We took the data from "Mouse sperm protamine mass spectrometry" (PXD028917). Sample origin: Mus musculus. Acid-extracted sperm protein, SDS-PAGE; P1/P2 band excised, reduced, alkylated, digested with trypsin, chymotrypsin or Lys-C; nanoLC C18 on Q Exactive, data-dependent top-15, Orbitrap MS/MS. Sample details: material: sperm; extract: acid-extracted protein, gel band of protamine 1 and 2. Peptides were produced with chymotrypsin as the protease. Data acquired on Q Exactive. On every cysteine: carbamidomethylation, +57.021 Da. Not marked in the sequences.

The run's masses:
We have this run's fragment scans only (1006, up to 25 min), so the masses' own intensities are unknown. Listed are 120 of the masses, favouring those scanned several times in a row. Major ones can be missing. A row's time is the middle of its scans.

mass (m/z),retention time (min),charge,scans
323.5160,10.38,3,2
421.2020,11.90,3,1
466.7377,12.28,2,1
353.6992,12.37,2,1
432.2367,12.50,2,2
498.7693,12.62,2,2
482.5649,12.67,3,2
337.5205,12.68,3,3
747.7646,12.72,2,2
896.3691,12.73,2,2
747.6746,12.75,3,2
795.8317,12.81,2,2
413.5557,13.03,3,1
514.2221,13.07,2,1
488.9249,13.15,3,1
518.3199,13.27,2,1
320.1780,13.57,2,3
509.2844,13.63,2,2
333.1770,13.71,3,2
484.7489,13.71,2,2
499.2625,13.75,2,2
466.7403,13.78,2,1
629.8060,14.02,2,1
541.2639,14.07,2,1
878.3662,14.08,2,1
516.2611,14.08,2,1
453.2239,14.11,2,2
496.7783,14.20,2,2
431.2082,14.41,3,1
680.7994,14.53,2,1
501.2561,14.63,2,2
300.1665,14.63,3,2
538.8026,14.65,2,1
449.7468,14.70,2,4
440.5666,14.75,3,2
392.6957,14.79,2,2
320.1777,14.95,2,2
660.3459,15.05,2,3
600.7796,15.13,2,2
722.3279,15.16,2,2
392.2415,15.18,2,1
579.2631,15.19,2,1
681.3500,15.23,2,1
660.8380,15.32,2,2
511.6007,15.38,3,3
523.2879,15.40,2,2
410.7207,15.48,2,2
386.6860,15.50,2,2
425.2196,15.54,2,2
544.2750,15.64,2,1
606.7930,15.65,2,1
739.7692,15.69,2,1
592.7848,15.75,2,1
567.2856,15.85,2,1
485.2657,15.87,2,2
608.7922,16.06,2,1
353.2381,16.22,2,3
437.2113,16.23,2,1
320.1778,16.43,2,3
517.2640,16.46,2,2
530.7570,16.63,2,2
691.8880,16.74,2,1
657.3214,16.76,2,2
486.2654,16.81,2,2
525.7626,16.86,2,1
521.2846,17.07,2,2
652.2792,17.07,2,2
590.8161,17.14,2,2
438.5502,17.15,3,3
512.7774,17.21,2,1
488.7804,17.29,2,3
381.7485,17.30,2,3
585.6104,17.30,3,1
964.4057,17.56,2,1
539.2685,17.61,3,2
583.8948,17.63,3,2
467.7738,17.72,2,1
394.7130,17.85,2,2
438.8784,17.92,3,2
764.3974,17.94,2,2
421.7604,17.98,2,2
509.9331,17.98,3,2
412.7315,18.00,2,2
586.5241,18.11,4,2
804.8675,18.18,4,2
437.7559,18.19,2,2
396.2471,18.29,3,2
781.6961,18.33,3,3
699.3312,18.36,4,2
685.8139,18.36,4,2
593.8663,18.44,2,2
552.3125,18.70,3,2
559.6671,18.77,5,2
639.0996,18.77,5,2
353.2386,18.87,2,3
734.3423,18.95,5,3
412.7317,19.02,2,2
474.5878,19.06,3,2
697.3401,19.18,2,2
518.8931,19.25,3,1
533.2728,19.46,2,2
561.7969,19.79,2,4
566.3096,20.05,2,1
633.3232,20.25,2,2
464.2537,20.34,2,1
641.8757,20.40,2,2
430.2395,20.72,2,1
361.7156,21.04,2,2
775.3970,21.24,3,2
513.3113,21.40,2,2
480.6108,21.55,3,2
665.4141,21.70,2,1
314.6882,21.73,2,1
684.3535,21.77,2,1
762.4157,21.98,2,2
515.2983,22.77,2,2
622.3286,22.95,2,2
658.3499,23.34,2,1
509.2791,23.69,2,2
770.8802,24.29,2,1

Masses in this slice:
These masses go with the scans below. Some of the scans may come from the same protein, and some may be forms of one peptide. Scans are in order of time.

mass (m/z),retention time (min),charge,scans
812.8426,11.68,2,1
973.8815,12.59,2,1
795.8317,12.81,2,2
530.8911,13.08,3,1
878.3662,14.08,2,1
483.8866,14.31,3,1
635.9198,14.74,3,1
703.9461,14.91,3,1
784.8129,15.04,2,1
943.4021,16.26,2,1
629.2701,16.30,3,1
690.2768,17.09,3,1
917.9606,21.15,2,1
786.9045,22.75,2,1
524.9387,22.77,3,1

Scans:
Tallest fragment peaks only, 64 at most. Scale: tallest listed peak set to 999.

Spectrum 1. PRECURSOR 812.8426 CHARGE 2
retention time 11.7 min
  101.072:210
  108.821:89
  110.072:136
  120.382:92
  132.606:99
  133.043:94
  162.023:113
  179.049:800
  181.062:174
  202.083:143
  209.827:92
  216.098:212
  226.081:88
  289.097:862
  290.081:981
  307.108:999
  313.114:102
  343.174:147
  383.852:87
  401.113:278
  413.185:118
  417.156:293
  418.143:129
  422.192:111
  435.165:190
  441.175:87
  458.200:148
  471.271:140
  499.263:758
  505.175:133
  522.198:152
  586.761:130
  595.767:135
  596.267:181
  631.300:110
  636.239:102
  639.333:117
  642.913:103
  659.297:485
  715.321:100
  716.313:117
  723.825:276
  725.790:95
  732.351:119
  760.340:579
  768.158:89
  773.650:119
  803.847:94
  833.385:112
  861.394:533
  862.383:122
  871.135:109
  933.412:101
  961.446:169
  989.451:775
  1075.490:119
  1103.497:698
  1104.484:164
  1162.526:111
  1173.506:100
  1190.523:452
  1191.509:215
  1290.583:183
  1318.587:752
Interpretation: RGEGVCTTQNSQQC (prob. 0.90)
Ion assignments:
179.049,y1
307.108,y2
435.165,y3
522.198,y4
636.239,y5
343.174,b3
499.263,b5
659.297,b6
760.340,b7
861.394,b8
989.451,b9
1103.497,b10
1190.523,b11
595.767,b11++
1318.587,b12
723.825,b13++
289.097,y2-H2O
290.081,y2-NH3
417.156,y3-H2O
418.143,y3-NH3
505.175,y4-NH3
422.192,b8-H2O++
1173.506,b11-NH3
586.761,b11-H2O++
715.321,b13-NH3++
471.271,a5
631.300,a6
732.351,a7
1162.526,a11
1290.583,a12
803.847,prec-H2O++
202.083,int NS
216.098,int SQ
458.200,int QNSQ
101.072,imm Q
133.043,imm C(cam)
596.267,b11++ isotope

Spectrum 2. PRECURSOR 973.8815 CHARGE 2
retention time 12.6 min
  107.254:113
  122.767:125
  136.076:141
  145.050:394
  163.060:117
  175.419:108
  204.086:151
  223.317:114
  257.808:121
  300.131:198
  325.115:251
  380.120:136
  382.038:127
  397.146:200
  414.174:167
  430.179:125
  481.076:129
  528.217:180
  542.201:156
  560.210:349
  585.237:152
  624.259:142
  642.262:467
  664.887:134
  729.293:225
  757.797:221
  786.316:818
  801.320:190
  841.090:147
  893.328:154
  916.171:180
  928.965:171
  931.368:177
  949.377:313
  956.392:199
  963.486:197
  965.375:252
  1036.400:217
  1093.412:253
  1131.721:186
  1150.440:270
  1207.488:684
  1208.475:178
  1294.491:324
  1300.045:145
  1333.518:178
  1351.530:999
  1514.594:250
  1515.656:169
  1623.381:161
Interpretation: GSGGSSYGSGGGSYGSGGGGGGHGS (prob. 0.99)
Ion assignments:
300.131,y3
414.174,y5
528.217,y7
585.237,y8
642.262,y9
729.293,y10
786.316,y11
949.377,y12
1036.400,y13
1093.412,y14
1150.440,y15
1207.488,y16
1294.491,y17
1351.530,y18
1514.594,y19
757.797,y19++
801.320,y20++
624.259,y9-H2O
931.368,y12-H2O
1333.518,y18-H2O
893.328,b12-H2O
965.375,prec-NH3++
136.076,imm Y

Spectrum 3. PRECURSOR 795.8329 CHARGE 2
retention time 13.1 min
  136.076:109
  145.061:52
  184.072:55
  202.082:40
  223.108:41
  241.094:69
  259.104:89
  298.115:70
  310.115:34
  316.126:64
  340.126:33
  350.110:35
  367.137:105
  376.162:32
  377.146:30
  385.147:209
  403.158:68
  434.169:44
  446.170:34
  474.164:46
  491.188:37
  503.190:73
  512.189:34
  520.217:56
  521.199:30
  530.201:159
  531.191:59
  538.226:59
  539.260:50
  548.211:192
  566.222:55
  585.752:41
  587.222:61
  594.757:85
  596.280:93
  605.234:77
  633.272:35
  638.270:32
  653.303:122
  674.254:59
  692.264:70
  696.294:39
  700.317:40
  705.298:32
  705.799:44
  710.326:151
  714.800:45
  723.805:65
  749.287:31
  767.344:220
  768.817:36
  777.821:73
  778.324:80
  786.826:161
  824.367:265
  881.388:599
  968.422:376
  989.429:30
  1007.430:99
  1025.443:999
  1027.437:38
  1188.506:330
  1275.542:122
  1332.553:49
Interpretation: GSGGGSYGSGGGGGGGRGSY (prob. 0.99)
Ion assignments:
539.260,y5
596.280,y6
653.303,y7
710.326,y8
767.344,y9
824.367,y10
881.388,y11
968.422,y12
1025.443,y13
1188.506,y14
594.757,y14++
1275.542,y15
638.270,y15++
1332.553,y16
723.805,y18++
145.061,b2
202.082,b3
259.104,b4
316.126,b5
403.158,b6
566.222,b7
633.272,b17++
705.298,b19++
1007.430,y13-H2O
585.752,y14-H2O++
714.800,y18-H2O++
184.072,b3-H2O
241.094,b4-H2O
298.115,b5-H2O
385.147,b6-H2O
548.211,b7-H2O
605.234,b8-H2O
692.264,b9-H2O
749.287,b10-H2O
696.294,b19-H2O++
538.226,a7
786.826,prec-H2O++
136.076,imm Y
705.799,b19++ isotope

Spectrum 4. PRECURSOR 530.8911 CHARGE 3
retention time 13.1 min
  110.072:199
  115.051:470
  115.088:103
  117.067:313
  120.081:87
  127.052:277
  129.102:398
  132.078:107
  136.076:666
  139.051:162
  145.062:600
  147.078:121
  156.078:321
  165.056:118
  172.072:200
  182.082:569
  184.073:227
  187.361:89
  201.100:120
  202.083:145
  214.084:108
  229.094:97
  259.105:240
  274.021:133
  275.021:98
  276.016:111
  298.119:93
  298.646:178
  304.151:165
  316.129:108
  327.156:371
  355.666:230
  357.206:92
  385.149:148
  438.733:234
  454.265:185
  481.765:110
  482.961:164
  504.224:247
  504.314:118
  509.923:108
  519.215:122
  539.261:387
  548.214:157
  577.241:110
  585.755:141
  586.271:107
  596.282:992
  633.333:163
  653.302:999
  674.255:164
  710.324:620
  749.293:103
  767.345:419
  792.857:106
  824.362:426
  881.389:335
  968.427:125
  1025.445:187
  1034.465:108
The same neutral mass as scan 3, at another charge and at about the same time. The peaks in common include scan 3's y6, y7, y8, y9, y10, y11, y12 and y13.
Interpretation: GSGGGSYGSGGGGGGGRGSY (prob. 0.99)
Ion assignments:
182.082,y1
539.261,y5
596.282,y6
298.646,y6++
653.302,y7
327.156,y7++
710.324,y8
355.666,y8++
767.345,y9
824.362,y10
881.389,y11
968.427,y12
1025.445,y13
145.062,b2
202.083,b3
259.105,b4
316.129,b5
504.224,y13-H2O++
585.755,y14-H2O++
127.052,b2-H2O
184.073,b3-H2O
298.119,b5-H2O
385.149,b6-H2O
548.214,b7-H2O
749.293,b10-H2O
117.067,a2
115.051,int GG
172.072,int GGG
229.094,int GGGG
136.076,imm Y

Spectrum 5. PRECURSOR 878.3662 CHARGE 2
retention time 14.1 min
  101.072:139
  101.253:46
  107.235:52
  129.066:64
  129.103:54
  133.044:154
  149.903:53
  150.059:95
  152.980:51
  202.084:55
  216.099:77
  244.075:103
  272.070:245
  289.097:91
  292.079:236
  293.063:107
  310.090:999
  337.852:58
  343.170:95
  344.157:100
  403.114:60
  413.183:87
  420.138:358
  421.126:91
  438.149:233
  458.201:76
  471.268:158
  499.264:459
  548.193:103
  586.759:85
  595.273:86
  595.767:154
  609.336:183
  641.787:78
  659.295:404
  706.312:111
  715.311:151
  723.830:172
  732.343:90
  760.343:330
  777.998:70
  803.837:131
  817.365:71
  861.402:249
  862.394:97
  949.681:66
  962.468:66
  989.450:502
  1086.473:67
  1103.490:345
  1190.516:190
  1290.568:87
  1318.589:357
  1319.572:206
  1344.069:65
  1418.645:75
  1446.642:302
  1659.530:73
Against scan 1, this peptide measures about 131.05 Da heavier. The peaks in common include that scan's b7, b8, b9, b10, b11, b11++, b12 and b13++. Shifted by that mass: that scan's y1 to 310.090 (y2 here), y2 to 438.149 (y3 here).
Interpretation: RGEGVCTTQNSQQCM (prob. 0.99)
Ion assignments:
150.059,y1
310.090,y2
438.149,y3
343.170,b3
499.264,b5
659.295,b6
760.343,b7
861.402,b8
989.450,b9
1103.490,b10
1190.516,b11
595.767,b11++
1318.589,b12
1446.642,b13
723.830,b13++
803.837,b14++
292.079,y2-H2O
420.138,y3-H2O
421.126,y3-NH3
548.193,y4-H2O
1086.473,b10-NH3
586.759,b11-H2O++
715.311,b13-NH3++
471.268,a5
732.343,a7
1418.645,a13
202.084,int NS
216.099,int SQ
289.097,int QC
344.157,int TQN
458.201,int QNSQ
101.072,imm Q
133.044,imm C(cam)

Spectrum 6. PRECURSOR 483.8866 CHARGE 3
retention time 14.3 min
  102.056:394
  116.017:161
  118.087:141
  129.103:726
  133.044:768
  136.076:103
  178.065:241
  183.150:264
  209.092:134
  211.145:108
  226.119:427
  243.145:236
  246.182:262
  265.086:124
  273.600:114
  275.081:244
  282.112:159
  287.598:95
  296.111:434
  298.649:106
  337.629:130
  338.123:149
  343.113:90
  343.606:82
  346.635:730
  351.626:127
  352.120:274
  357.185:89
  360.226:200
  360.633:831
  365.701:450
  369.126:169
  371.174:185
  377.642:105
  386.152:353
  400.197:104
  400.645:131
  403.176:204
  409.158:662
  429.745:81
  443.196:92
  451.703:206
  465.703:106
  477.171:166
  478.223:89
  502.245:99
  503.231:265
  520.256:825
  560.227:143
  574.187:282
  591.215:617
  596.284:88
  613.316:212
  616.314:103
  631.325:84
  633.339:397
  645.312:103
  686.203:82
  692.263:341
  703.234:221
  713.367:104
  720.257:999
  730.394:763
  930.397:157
Interpretation: CCRNEPLCNKV (prob. 0.99)
Ion assignments:
118.087,y1
246.182,y2
360.226,y3
520.256,y4
633.339,y5
730.394,y6
365.701,y6++
645.312,y10++
477.171,b3
591.215,b4
296.111,b4++
720.257,b5
360.633,b5++
409.158,b6++
930.397,b7
465.703,b7++
502.245,y4-H2O
503.231,y4-NH3
616.314,y5-NH3
713.367,y6-NH3
357.185,y6-NH3++
574.187,b4-NH3
287.598,b4-NH3++
703.234,b5-NH3
351.626,b5-H2O++
352.120,b5-NH3++
400.645,b6-NH3++
133.044,a1
692.263,a5
183.150,int PL-CO
211.145,int PL
243.145,int NK
275.081,int CN
371.174,int PLC
400.197,int RNE
403.176,int CNK
560.227,int CRNE
613.316,int PLCNK
102.056,imm E

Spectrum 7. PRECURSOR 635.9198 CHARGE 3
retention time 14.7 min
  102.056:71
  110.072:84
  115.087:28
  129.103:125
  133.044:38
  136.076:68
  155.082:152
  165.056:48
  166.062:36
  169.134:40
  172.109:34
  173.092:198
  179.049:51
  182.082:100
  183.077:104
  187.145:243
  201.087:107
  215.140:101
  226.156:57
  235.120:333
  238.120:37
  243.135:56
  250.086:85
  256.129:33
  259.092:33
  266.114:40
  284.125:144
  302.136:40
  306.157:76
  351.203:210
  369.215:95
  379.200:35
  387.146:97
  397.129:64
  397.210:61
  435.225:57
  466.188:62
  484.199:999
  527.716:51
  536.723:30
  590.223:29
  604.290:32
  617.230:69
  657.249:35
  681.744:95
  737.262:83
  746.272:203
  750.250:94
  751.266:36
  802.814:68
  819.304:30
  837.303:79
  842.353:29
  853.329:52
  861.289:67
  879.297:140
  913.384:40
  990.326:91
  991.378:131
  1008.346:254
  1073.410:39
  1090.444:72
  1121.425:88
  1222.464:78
Interpretation: EATLEECCAKDDPHAC (prob. 0.99)
Ion assignments:
179.049,y1
250.086,y2
387.146,y3
484.199,y4
842.353,y7
913.384,y8
1073.410,y9
617.230,y10++
681.744,y11++
746.272,y12++
802.814,y13++
853.329,y14++
201.087,b2
302.136,b3
466.188,y4-H2O
737.262,y12-H2O++
183.077,b2-H2O
284.125,b3-H2O
397.210,b4-H2O
102.056,a1
173.092,a2
187.145,int TL-CO
215.140,int TL
235.120,int PH
243.135,int LE
259.092,int EE
306.157,int PHA
110.072,imm H
133.044,imm C(cam)

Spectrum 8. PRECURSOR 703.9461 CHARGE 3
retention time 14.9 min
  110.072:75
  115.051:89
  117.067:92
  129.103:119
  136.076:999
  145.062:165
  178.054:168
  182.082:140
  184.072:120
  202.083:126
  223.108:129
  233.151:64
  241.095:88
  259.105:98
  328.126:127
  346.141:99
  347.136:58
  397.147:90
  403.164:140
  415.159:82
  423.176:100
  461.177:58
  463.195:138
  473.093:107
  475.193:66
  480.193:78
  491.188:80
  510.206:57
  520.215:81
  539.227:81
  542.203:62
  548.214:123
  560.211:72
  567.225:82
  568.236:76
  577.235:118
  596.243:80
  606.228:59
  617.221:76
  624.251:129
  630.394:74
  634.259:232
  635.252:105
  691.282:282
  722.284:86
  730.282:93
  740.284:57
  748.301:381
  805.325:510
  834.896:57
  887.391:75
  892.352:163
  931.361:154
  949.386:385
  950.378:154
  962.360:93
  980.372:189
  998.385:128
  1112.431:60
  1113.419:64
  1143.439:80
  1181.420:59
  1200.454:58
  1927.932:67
Against scan 2, the neutral mass is about 163.07 Da heavier. Moved by the same mass: that scan's y3 to 463.195 (y4 here), y5 to 577.235 (y6 here), y7 to 691.282 (y8 here), y8 to 748.301 (y9 here), y9 to 805.325 (y10 here).
Interpretation: GSGGSSYGSGGGSYGSGGGGGGHGSY (prob. 0.99)
Ion assignments:
182.082,y1
463.195,y4
520.215,y5
577.235,y6
634.259,y7
691.282,y8
748.301,y9
805.325,y10
403.164,y10++
892.352,y11
949.386,y12
475.193,y12++
1112.431,y13
145.062,b2
202.083,b3
259.105,b4
346.141,b5
596.243,b7
740.284,b9
998.385,b13
730.282,y9-H2O
931.361,y12-H2O
184.072,b3-H2O
241.095,b4-H2O
328.126,b5-H2O
415.159,b6-H2O
635.252,b8-H2O
722.284,b9-H2O
980.372,b13-H2O
1143.439,b14-H2O
1200.454,b15-H2O
117.067,a2
568.236,a7
115.051,int GG
110.072,imm H
136.076,imm Y

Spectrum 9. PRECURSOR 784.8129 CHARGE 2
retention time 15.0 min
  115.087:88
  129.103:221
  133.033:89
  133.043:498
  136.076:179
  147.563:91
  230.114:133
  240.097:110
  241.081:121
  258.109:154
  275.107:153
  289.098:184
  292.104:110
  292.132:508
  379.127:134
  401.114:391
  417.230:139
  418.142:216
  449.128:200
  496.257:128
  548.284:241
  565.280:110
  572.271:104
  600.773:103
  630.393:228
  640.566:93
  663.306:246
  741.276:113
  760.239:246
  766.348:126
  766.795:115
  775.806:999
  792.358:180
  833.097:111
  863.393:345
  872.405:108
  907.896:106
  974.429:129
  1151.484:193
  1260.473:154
Interpretation: QECCQAEDKGACL (prob. 0.99)
Ion assignments:
292.132,y2
548.284,y5
663.306,y6
792.358,y7
863.393,y8
1151.484,y10
258.109,b2
418.142,b3
974.429,y9-NH3
240.097,b2-H2O
241.081,b2-NH3
401.114,b3-NH3
760.239,b6-NH3
1260.473,b11-NH3
230.114,a2
775.806,prec-H2O++
289.098,int CQ
449.128,int CCQ
133.043,imm C(cam)

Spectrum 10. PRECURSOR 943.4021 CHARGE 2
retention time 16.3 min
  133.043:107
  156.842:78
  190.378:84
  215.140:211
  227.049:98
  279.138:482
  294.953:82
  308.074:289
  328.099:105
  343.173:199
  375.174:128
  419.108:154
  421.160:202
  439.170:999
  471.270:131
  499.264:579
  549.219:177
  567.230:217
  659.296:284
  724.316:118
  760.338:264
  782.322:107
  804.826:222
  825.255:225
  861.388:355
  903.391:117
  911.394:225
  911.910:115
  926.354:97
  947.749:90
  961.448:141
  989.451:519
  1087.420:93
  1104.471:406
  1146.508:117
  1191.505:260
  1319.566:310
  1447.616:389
Relative to scan 5, the neutral mass is about 130.07 Da heavier. The peaks in common include that scan's b3, b5, b6, b7, b8 and b9.
Interpretation: RGEGVCTTQN[Deamidated]SQQCM[Oxidation]L (prob. 0.99)
Ion assignments:
279.138,y2
439.170,y3
567.230,y4
782.322,y6
343.173,b3
499.264,b5
659.296,b6
760.338,b7
861.388,b8
989.451,b9
1104.471,b10
1191.505,b11
1319.566,b12
1447.616,b13
724.316,b13++
215.140,y2-CH4SO
421.160,y3-H2O
549.219,y4-H2O
471.270,a5
961.448,a9
911.394,prec-CH4SO++
308.074,int CM[Oxidation]
133.043,imm C(cam)

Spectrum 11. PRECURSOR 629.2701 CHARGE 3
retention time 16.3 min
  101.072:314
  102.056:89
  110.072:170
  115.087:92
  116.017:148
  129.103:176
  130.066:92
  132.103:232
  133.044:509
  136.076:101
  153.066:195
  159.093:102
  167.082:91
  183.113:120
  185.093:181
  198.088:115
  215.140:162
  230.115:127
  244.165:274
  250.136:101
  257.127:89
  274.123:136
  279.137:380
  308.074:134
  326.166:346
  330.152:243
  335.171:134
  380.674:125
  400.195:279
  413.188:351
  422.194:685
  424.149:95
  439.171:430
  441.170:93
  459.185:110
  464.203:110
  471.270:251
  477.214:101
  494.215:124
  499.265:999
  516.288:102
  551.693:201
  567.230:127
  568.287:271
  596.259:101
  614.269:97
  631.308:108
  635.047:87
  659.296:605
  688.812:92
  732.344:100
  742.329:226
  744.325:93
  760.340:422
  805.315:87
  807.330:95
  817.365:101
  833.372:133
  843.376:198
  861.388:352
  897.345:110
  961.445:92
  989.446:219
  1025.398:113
The same neutral mass as scan 10, at another charge and at about the same time. Recurring here: that scan's b5, b6, b7, b8, b9, y2, y3 and y4.
Interpretation: RGEGVCTTQN[Deamidated]SQQCM[Oxidation]L (prob. 0.90); else RGEGVCTTQNSQ[Deamidated]QCM[Oxidation]L (prob. 0.05)
Ion assignments for the first candidate:
132.103,y1
279.137,y2
439.171,y3
567.230,y4
897.345,y7
1025.398,y8
400.195,b4
499.265,b5
250.136,b5++
659.296,b6
330.152,b6++
760.340,b7
380.674,b7++
861.388,b8
989.446,b9
596.259,b11++
215.140,y2-CH4SO
742.329,b7-H2O
843.376,b8-H2O
422.194,b8-H2O++
471.270,a5
732.344,a7
230.115,int TQ
257.127,int QQ
308.074,int CM[Oxidation]
459.185,int QN[Deamidated]SQ
101.072,imm Q
102.056,imm E
133.044,imm C(cam)

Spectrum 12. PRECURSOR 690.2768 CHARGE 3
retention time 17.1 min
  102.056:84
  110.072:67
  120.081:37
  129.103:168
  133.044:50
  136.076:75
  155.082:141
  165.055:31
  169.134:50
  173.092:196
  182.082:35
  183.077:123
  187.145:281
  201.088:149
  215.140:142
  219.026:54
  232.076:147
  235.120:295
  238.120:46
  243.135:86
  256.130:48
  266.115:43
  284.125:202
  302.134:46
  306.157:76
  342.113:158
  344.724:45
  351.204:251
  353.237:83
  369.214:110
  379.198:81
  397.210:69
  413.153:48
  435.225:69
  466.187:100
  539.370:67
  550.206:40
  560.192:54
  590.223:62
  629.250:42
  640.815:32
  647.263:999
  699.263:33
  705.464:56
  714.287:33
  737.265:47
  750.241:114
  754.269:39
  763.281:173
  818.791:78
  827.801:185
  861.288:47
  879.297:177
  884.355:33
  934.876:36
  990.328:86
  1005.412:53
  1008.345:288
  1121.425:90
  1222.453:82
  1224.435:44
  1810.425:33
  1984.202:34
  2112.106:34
Against scan 7, this peptide measures about 163.07 Da heavier. Recurring here: scan 7's b2 and b3. Moved by the same mass: that scan's y1 to 342.113 (y2 here), y2 to 413.153 (y3 here), y3 to 550.206 (y4 here), y4 to 647.263 (y5 here), y7 to 1005.412 (y8 here).
Interpretation: EATLEECCAKDDPHACY (prob. 0.99)
Ion assignments:
182.082,y1
342.113,y2
413.153,y3
550.206,y4
647.263,y5
1005.412,y8
763.281,y12++
827.801,y13++
884.355,y14++
934.876,y15++
201.088,b2
302.134,b3
754.269,y12-H2O++
818.791,y13-H2O++
183.077,b2-H2O
284.125,b3-H2O
397.210,b4-H2O
102.056,a1
173.092,a2
187.145,int TL-CO
215.140,int TL
232.076,int CA
235.120,int PH
243.135,int LE
306.157,int PHA
466.187,int PHAC
110.072,imm H
133.044,imm C(cam)
136.076,imm Y

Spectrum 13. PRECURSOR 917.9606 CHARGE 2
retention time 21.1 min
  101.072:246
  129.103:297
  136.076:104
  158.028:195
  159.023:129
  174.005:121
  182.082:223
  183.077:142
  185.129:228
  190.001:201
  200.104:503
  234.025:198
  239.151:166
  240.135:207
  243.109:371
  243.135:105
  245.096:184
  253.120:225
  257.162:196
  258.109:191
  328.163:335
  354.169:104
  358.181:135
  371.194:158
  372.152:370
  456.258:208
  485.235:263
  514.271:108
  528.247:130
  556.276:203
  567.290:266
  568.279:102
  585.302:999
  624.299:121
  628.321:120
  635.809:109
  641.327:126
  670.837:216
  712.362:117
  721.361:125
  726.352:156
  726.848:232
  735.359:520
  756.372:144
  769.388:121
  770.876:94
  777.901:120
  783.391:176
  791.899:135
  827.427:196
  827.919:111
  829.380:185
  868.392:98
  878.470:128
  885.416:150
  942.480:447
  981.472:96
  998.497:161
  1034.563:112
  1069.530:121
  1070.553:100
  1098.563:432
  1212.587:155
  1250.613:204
Interpretation: AQQKEPM[Oxidation]IGVNQELAY (prob. 0.95)
Ion assignments:
182.082,y1
253.120,y2
1250.613,y11
200.104,b2
328.163,b3
456.258,b4
585.302,b5
942.480,b8
1098.563,b10
670.837,b12++
735.359,b13++
791.899,b14++
827.427,b15++
183.077,b2-NH3
567.290,b5-H2O
568.279,b5-NH3
1034.563,b10-CH4SO
726.352,b13-H2O++
726.848,b13-NH3++
783.391,b14-NH3++
185.129,int LA
243.109,int NQ
243.135,int EL
245.096,int PM[Oxidation]
257.162,int QK
258.109,int QE
358.181,int PM[Oxidation]I
371.194,int QEL
372.152,int NQE
485.235,int NQEL
514.271,int PM[Oxidation]IGV
101.072,imm Q
136.076,imm Y

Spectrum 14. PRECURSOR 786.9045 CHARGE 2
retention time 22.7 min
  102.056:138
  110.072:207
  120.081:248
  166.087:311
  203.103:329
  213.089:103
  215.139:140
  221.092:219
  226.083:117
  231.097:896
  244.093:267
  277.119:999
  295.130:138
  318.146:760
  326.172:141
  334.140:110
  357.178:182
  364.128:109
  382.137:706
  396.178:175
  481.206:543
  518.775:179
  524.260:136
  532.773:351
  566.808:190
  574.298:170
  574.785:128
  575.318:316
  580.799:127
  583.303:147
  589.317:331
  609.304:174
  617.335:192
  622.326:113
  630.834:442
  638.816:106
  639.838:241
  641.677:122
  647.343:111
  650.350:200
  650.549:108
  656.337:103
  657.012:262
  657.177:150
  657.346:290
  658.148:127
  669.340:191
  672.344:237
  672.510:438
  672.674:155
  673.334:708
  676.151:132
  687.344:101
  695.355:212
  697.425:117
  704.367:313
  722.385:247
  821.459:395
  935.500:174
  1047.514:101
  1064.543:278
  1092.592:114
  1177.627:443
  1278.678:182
Interpretation: DEHVKLVNELTEF (prob. 0.99)
Ion assignments:
166.087,y1
295.130,y2
396.178,y3
1092.592,y9
382.137,b3
481.206,b4
609.304,b5
722.385,b6
821.459,b7
935.500,b8
1064.543,b9
532.773,b9++
1177.627,b10
589.317,b10++
1278.678,b11
639.838,b11++
704.367,b12++
277.119,y2-H2O
364.128,b3-H2O
1047.514,b9-NH3
524.260,b9-NH3++
580.799,b10-NH3++
630.834,b11-H2O++
695.355,b12-H2O++
203.103,int TE-CO
213.089,int TE-H2O
215.139,int LT
226.083,int NE-H2O
231.097,int TE
244.093,int NE
357.178,int NEL
102.056,imm E
110.072,imm H
120.081,imm F

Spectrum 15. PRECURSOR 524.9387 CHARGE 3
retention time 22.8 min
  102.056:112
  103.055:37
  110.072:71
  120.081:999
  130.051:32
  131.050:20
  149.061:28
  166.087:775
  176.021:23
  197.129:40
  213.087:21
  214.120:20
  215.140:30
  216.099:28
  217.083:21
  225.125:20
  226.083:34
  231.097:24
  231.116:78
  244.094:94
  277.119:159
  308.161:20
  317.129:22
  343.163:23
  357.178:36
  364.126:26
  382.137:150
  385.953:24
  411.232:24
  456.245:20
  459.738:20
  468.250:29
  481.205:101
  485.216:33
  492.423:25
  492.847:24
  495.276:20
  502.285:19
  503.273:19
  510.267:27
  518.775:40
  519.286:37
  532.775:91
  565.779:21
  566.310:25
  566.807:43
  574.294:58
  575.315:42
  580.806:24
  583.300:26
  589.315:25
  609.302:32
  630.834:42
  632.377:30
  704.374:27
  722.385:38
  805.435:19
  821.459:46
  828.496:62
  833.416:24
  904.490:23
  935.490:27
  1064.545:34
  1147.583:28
Same neutral mass as scan 14, in a different charge state and at about the same time. Shared peaks include that scan's b5, b6, b7, b8, b9, b9++, b10++ and y1.
Interpretation: DEHVKLVNELTEF (prob. 0.99)
Ion assignments:
166.087,y1
382.137,b3
481.205,b4
609.302,b5
722.385,b6
821.459,b7
411.232,b7++
935.490,b8
468.250,b8++
1064.545,b9
532.775,b9++
589.315,b10++
277.119,y2-H2O
833.416,y7-H2O
364.126,b3-H2O
704.374,b6-H2O
459.738,b8-NH3++
580.806,b10-NH3++
630.834,b11-H2O++
217.083,a2
197.129,int LT-H2O
213.087,int TE-H2O
214.120,int VN
215.140,int LT
216.099,int NE-CO
226.083,int NE-H2O
231.097,int TE
244.094,int NE
343.163,int VNE
357.178,int NEL
456.245,int LVNE
102.056,imm E
110.072,imm H
120.081,imm F

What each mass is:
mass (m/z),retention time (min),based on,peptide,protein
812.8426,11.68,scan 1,RGEGVCTTQNSQQC,Acrv1
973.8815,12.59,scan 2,GSGGSSYGSGGGSYGSGGGGGGHGS,"KRT1 of Homo sapiens (or a close relative), a contaminant"
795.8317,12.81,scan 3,GSGGGSYGSGGGGGGGRGSY,"KRT1 of Homo sapiens (or a close relative), a contaminant"
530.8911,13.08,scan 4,GSGGGSYGSGGGGGGGRGSY,"KRT1 of Homo sapiens (or a close relative), a contaminant"
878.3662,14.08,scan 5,RGEGVCTTQNSQQCM,Acrv1
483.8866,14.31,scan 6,CCRNEPLCNKV,Acrv1
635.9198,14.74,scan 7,EATLEECCAKDDPHAC,"ALB of Bos taurus, a contaminant"
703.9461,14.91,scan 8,GSGGSSYGSGGGSYGSGGGGGGHGSY,"KRT1 of Homo sapiens (or a close relative), a contaminant"
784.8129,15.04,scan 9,QECCQAEDKGACL,"ALB of Bos taurus, a contaminant"
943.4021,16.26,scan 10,RGEGVCTTQN[Deamidated]SQQCM[Oxidation]L,Acrv1
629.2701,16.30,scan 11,RGEGVCTTQN[Deamidated]SQQCM[Oxidation]L (site uncertain),Acrv1
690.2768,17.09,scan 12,EATLEECCAKDDPHACY,"ALB of Bos taurus, a contaminant"
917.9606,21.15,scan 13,AQQKEPM[Oxidation]IGVNQELAY,"CSN1S1 of Bos taurus, a contaminant"
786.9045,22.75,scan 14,DEHVKLVNELTEF,"ALB of Bos taurus, a contaminant"
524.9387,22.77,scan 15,DEHVKLVNELTEF,"ALB of Bos taurus, a contaminant"

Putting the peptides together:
- Scans 1, 5, 6, 10 and 11: 4 peptides of Acrosomal protein SP-10 (Acrv1, P50289). These scans cover residues 200-215 and 251-261 of its 261 residues.
- Scans 2, 3, 4 and 8: 3 peptides of Keratin, type II cytoskeletal 1 (KRT1, P04264, Homo sapiens), a common contaminant. These scans cover residues 533-578 of its 644 residues.
- Scans 7, 9, 12, 14 and 15: 4 peptides of Albumin (ALB, P02769, Bos taurus), a common contaminant. These scans cover residues 61-73, 189-201 and 377-393 of its 607 residues.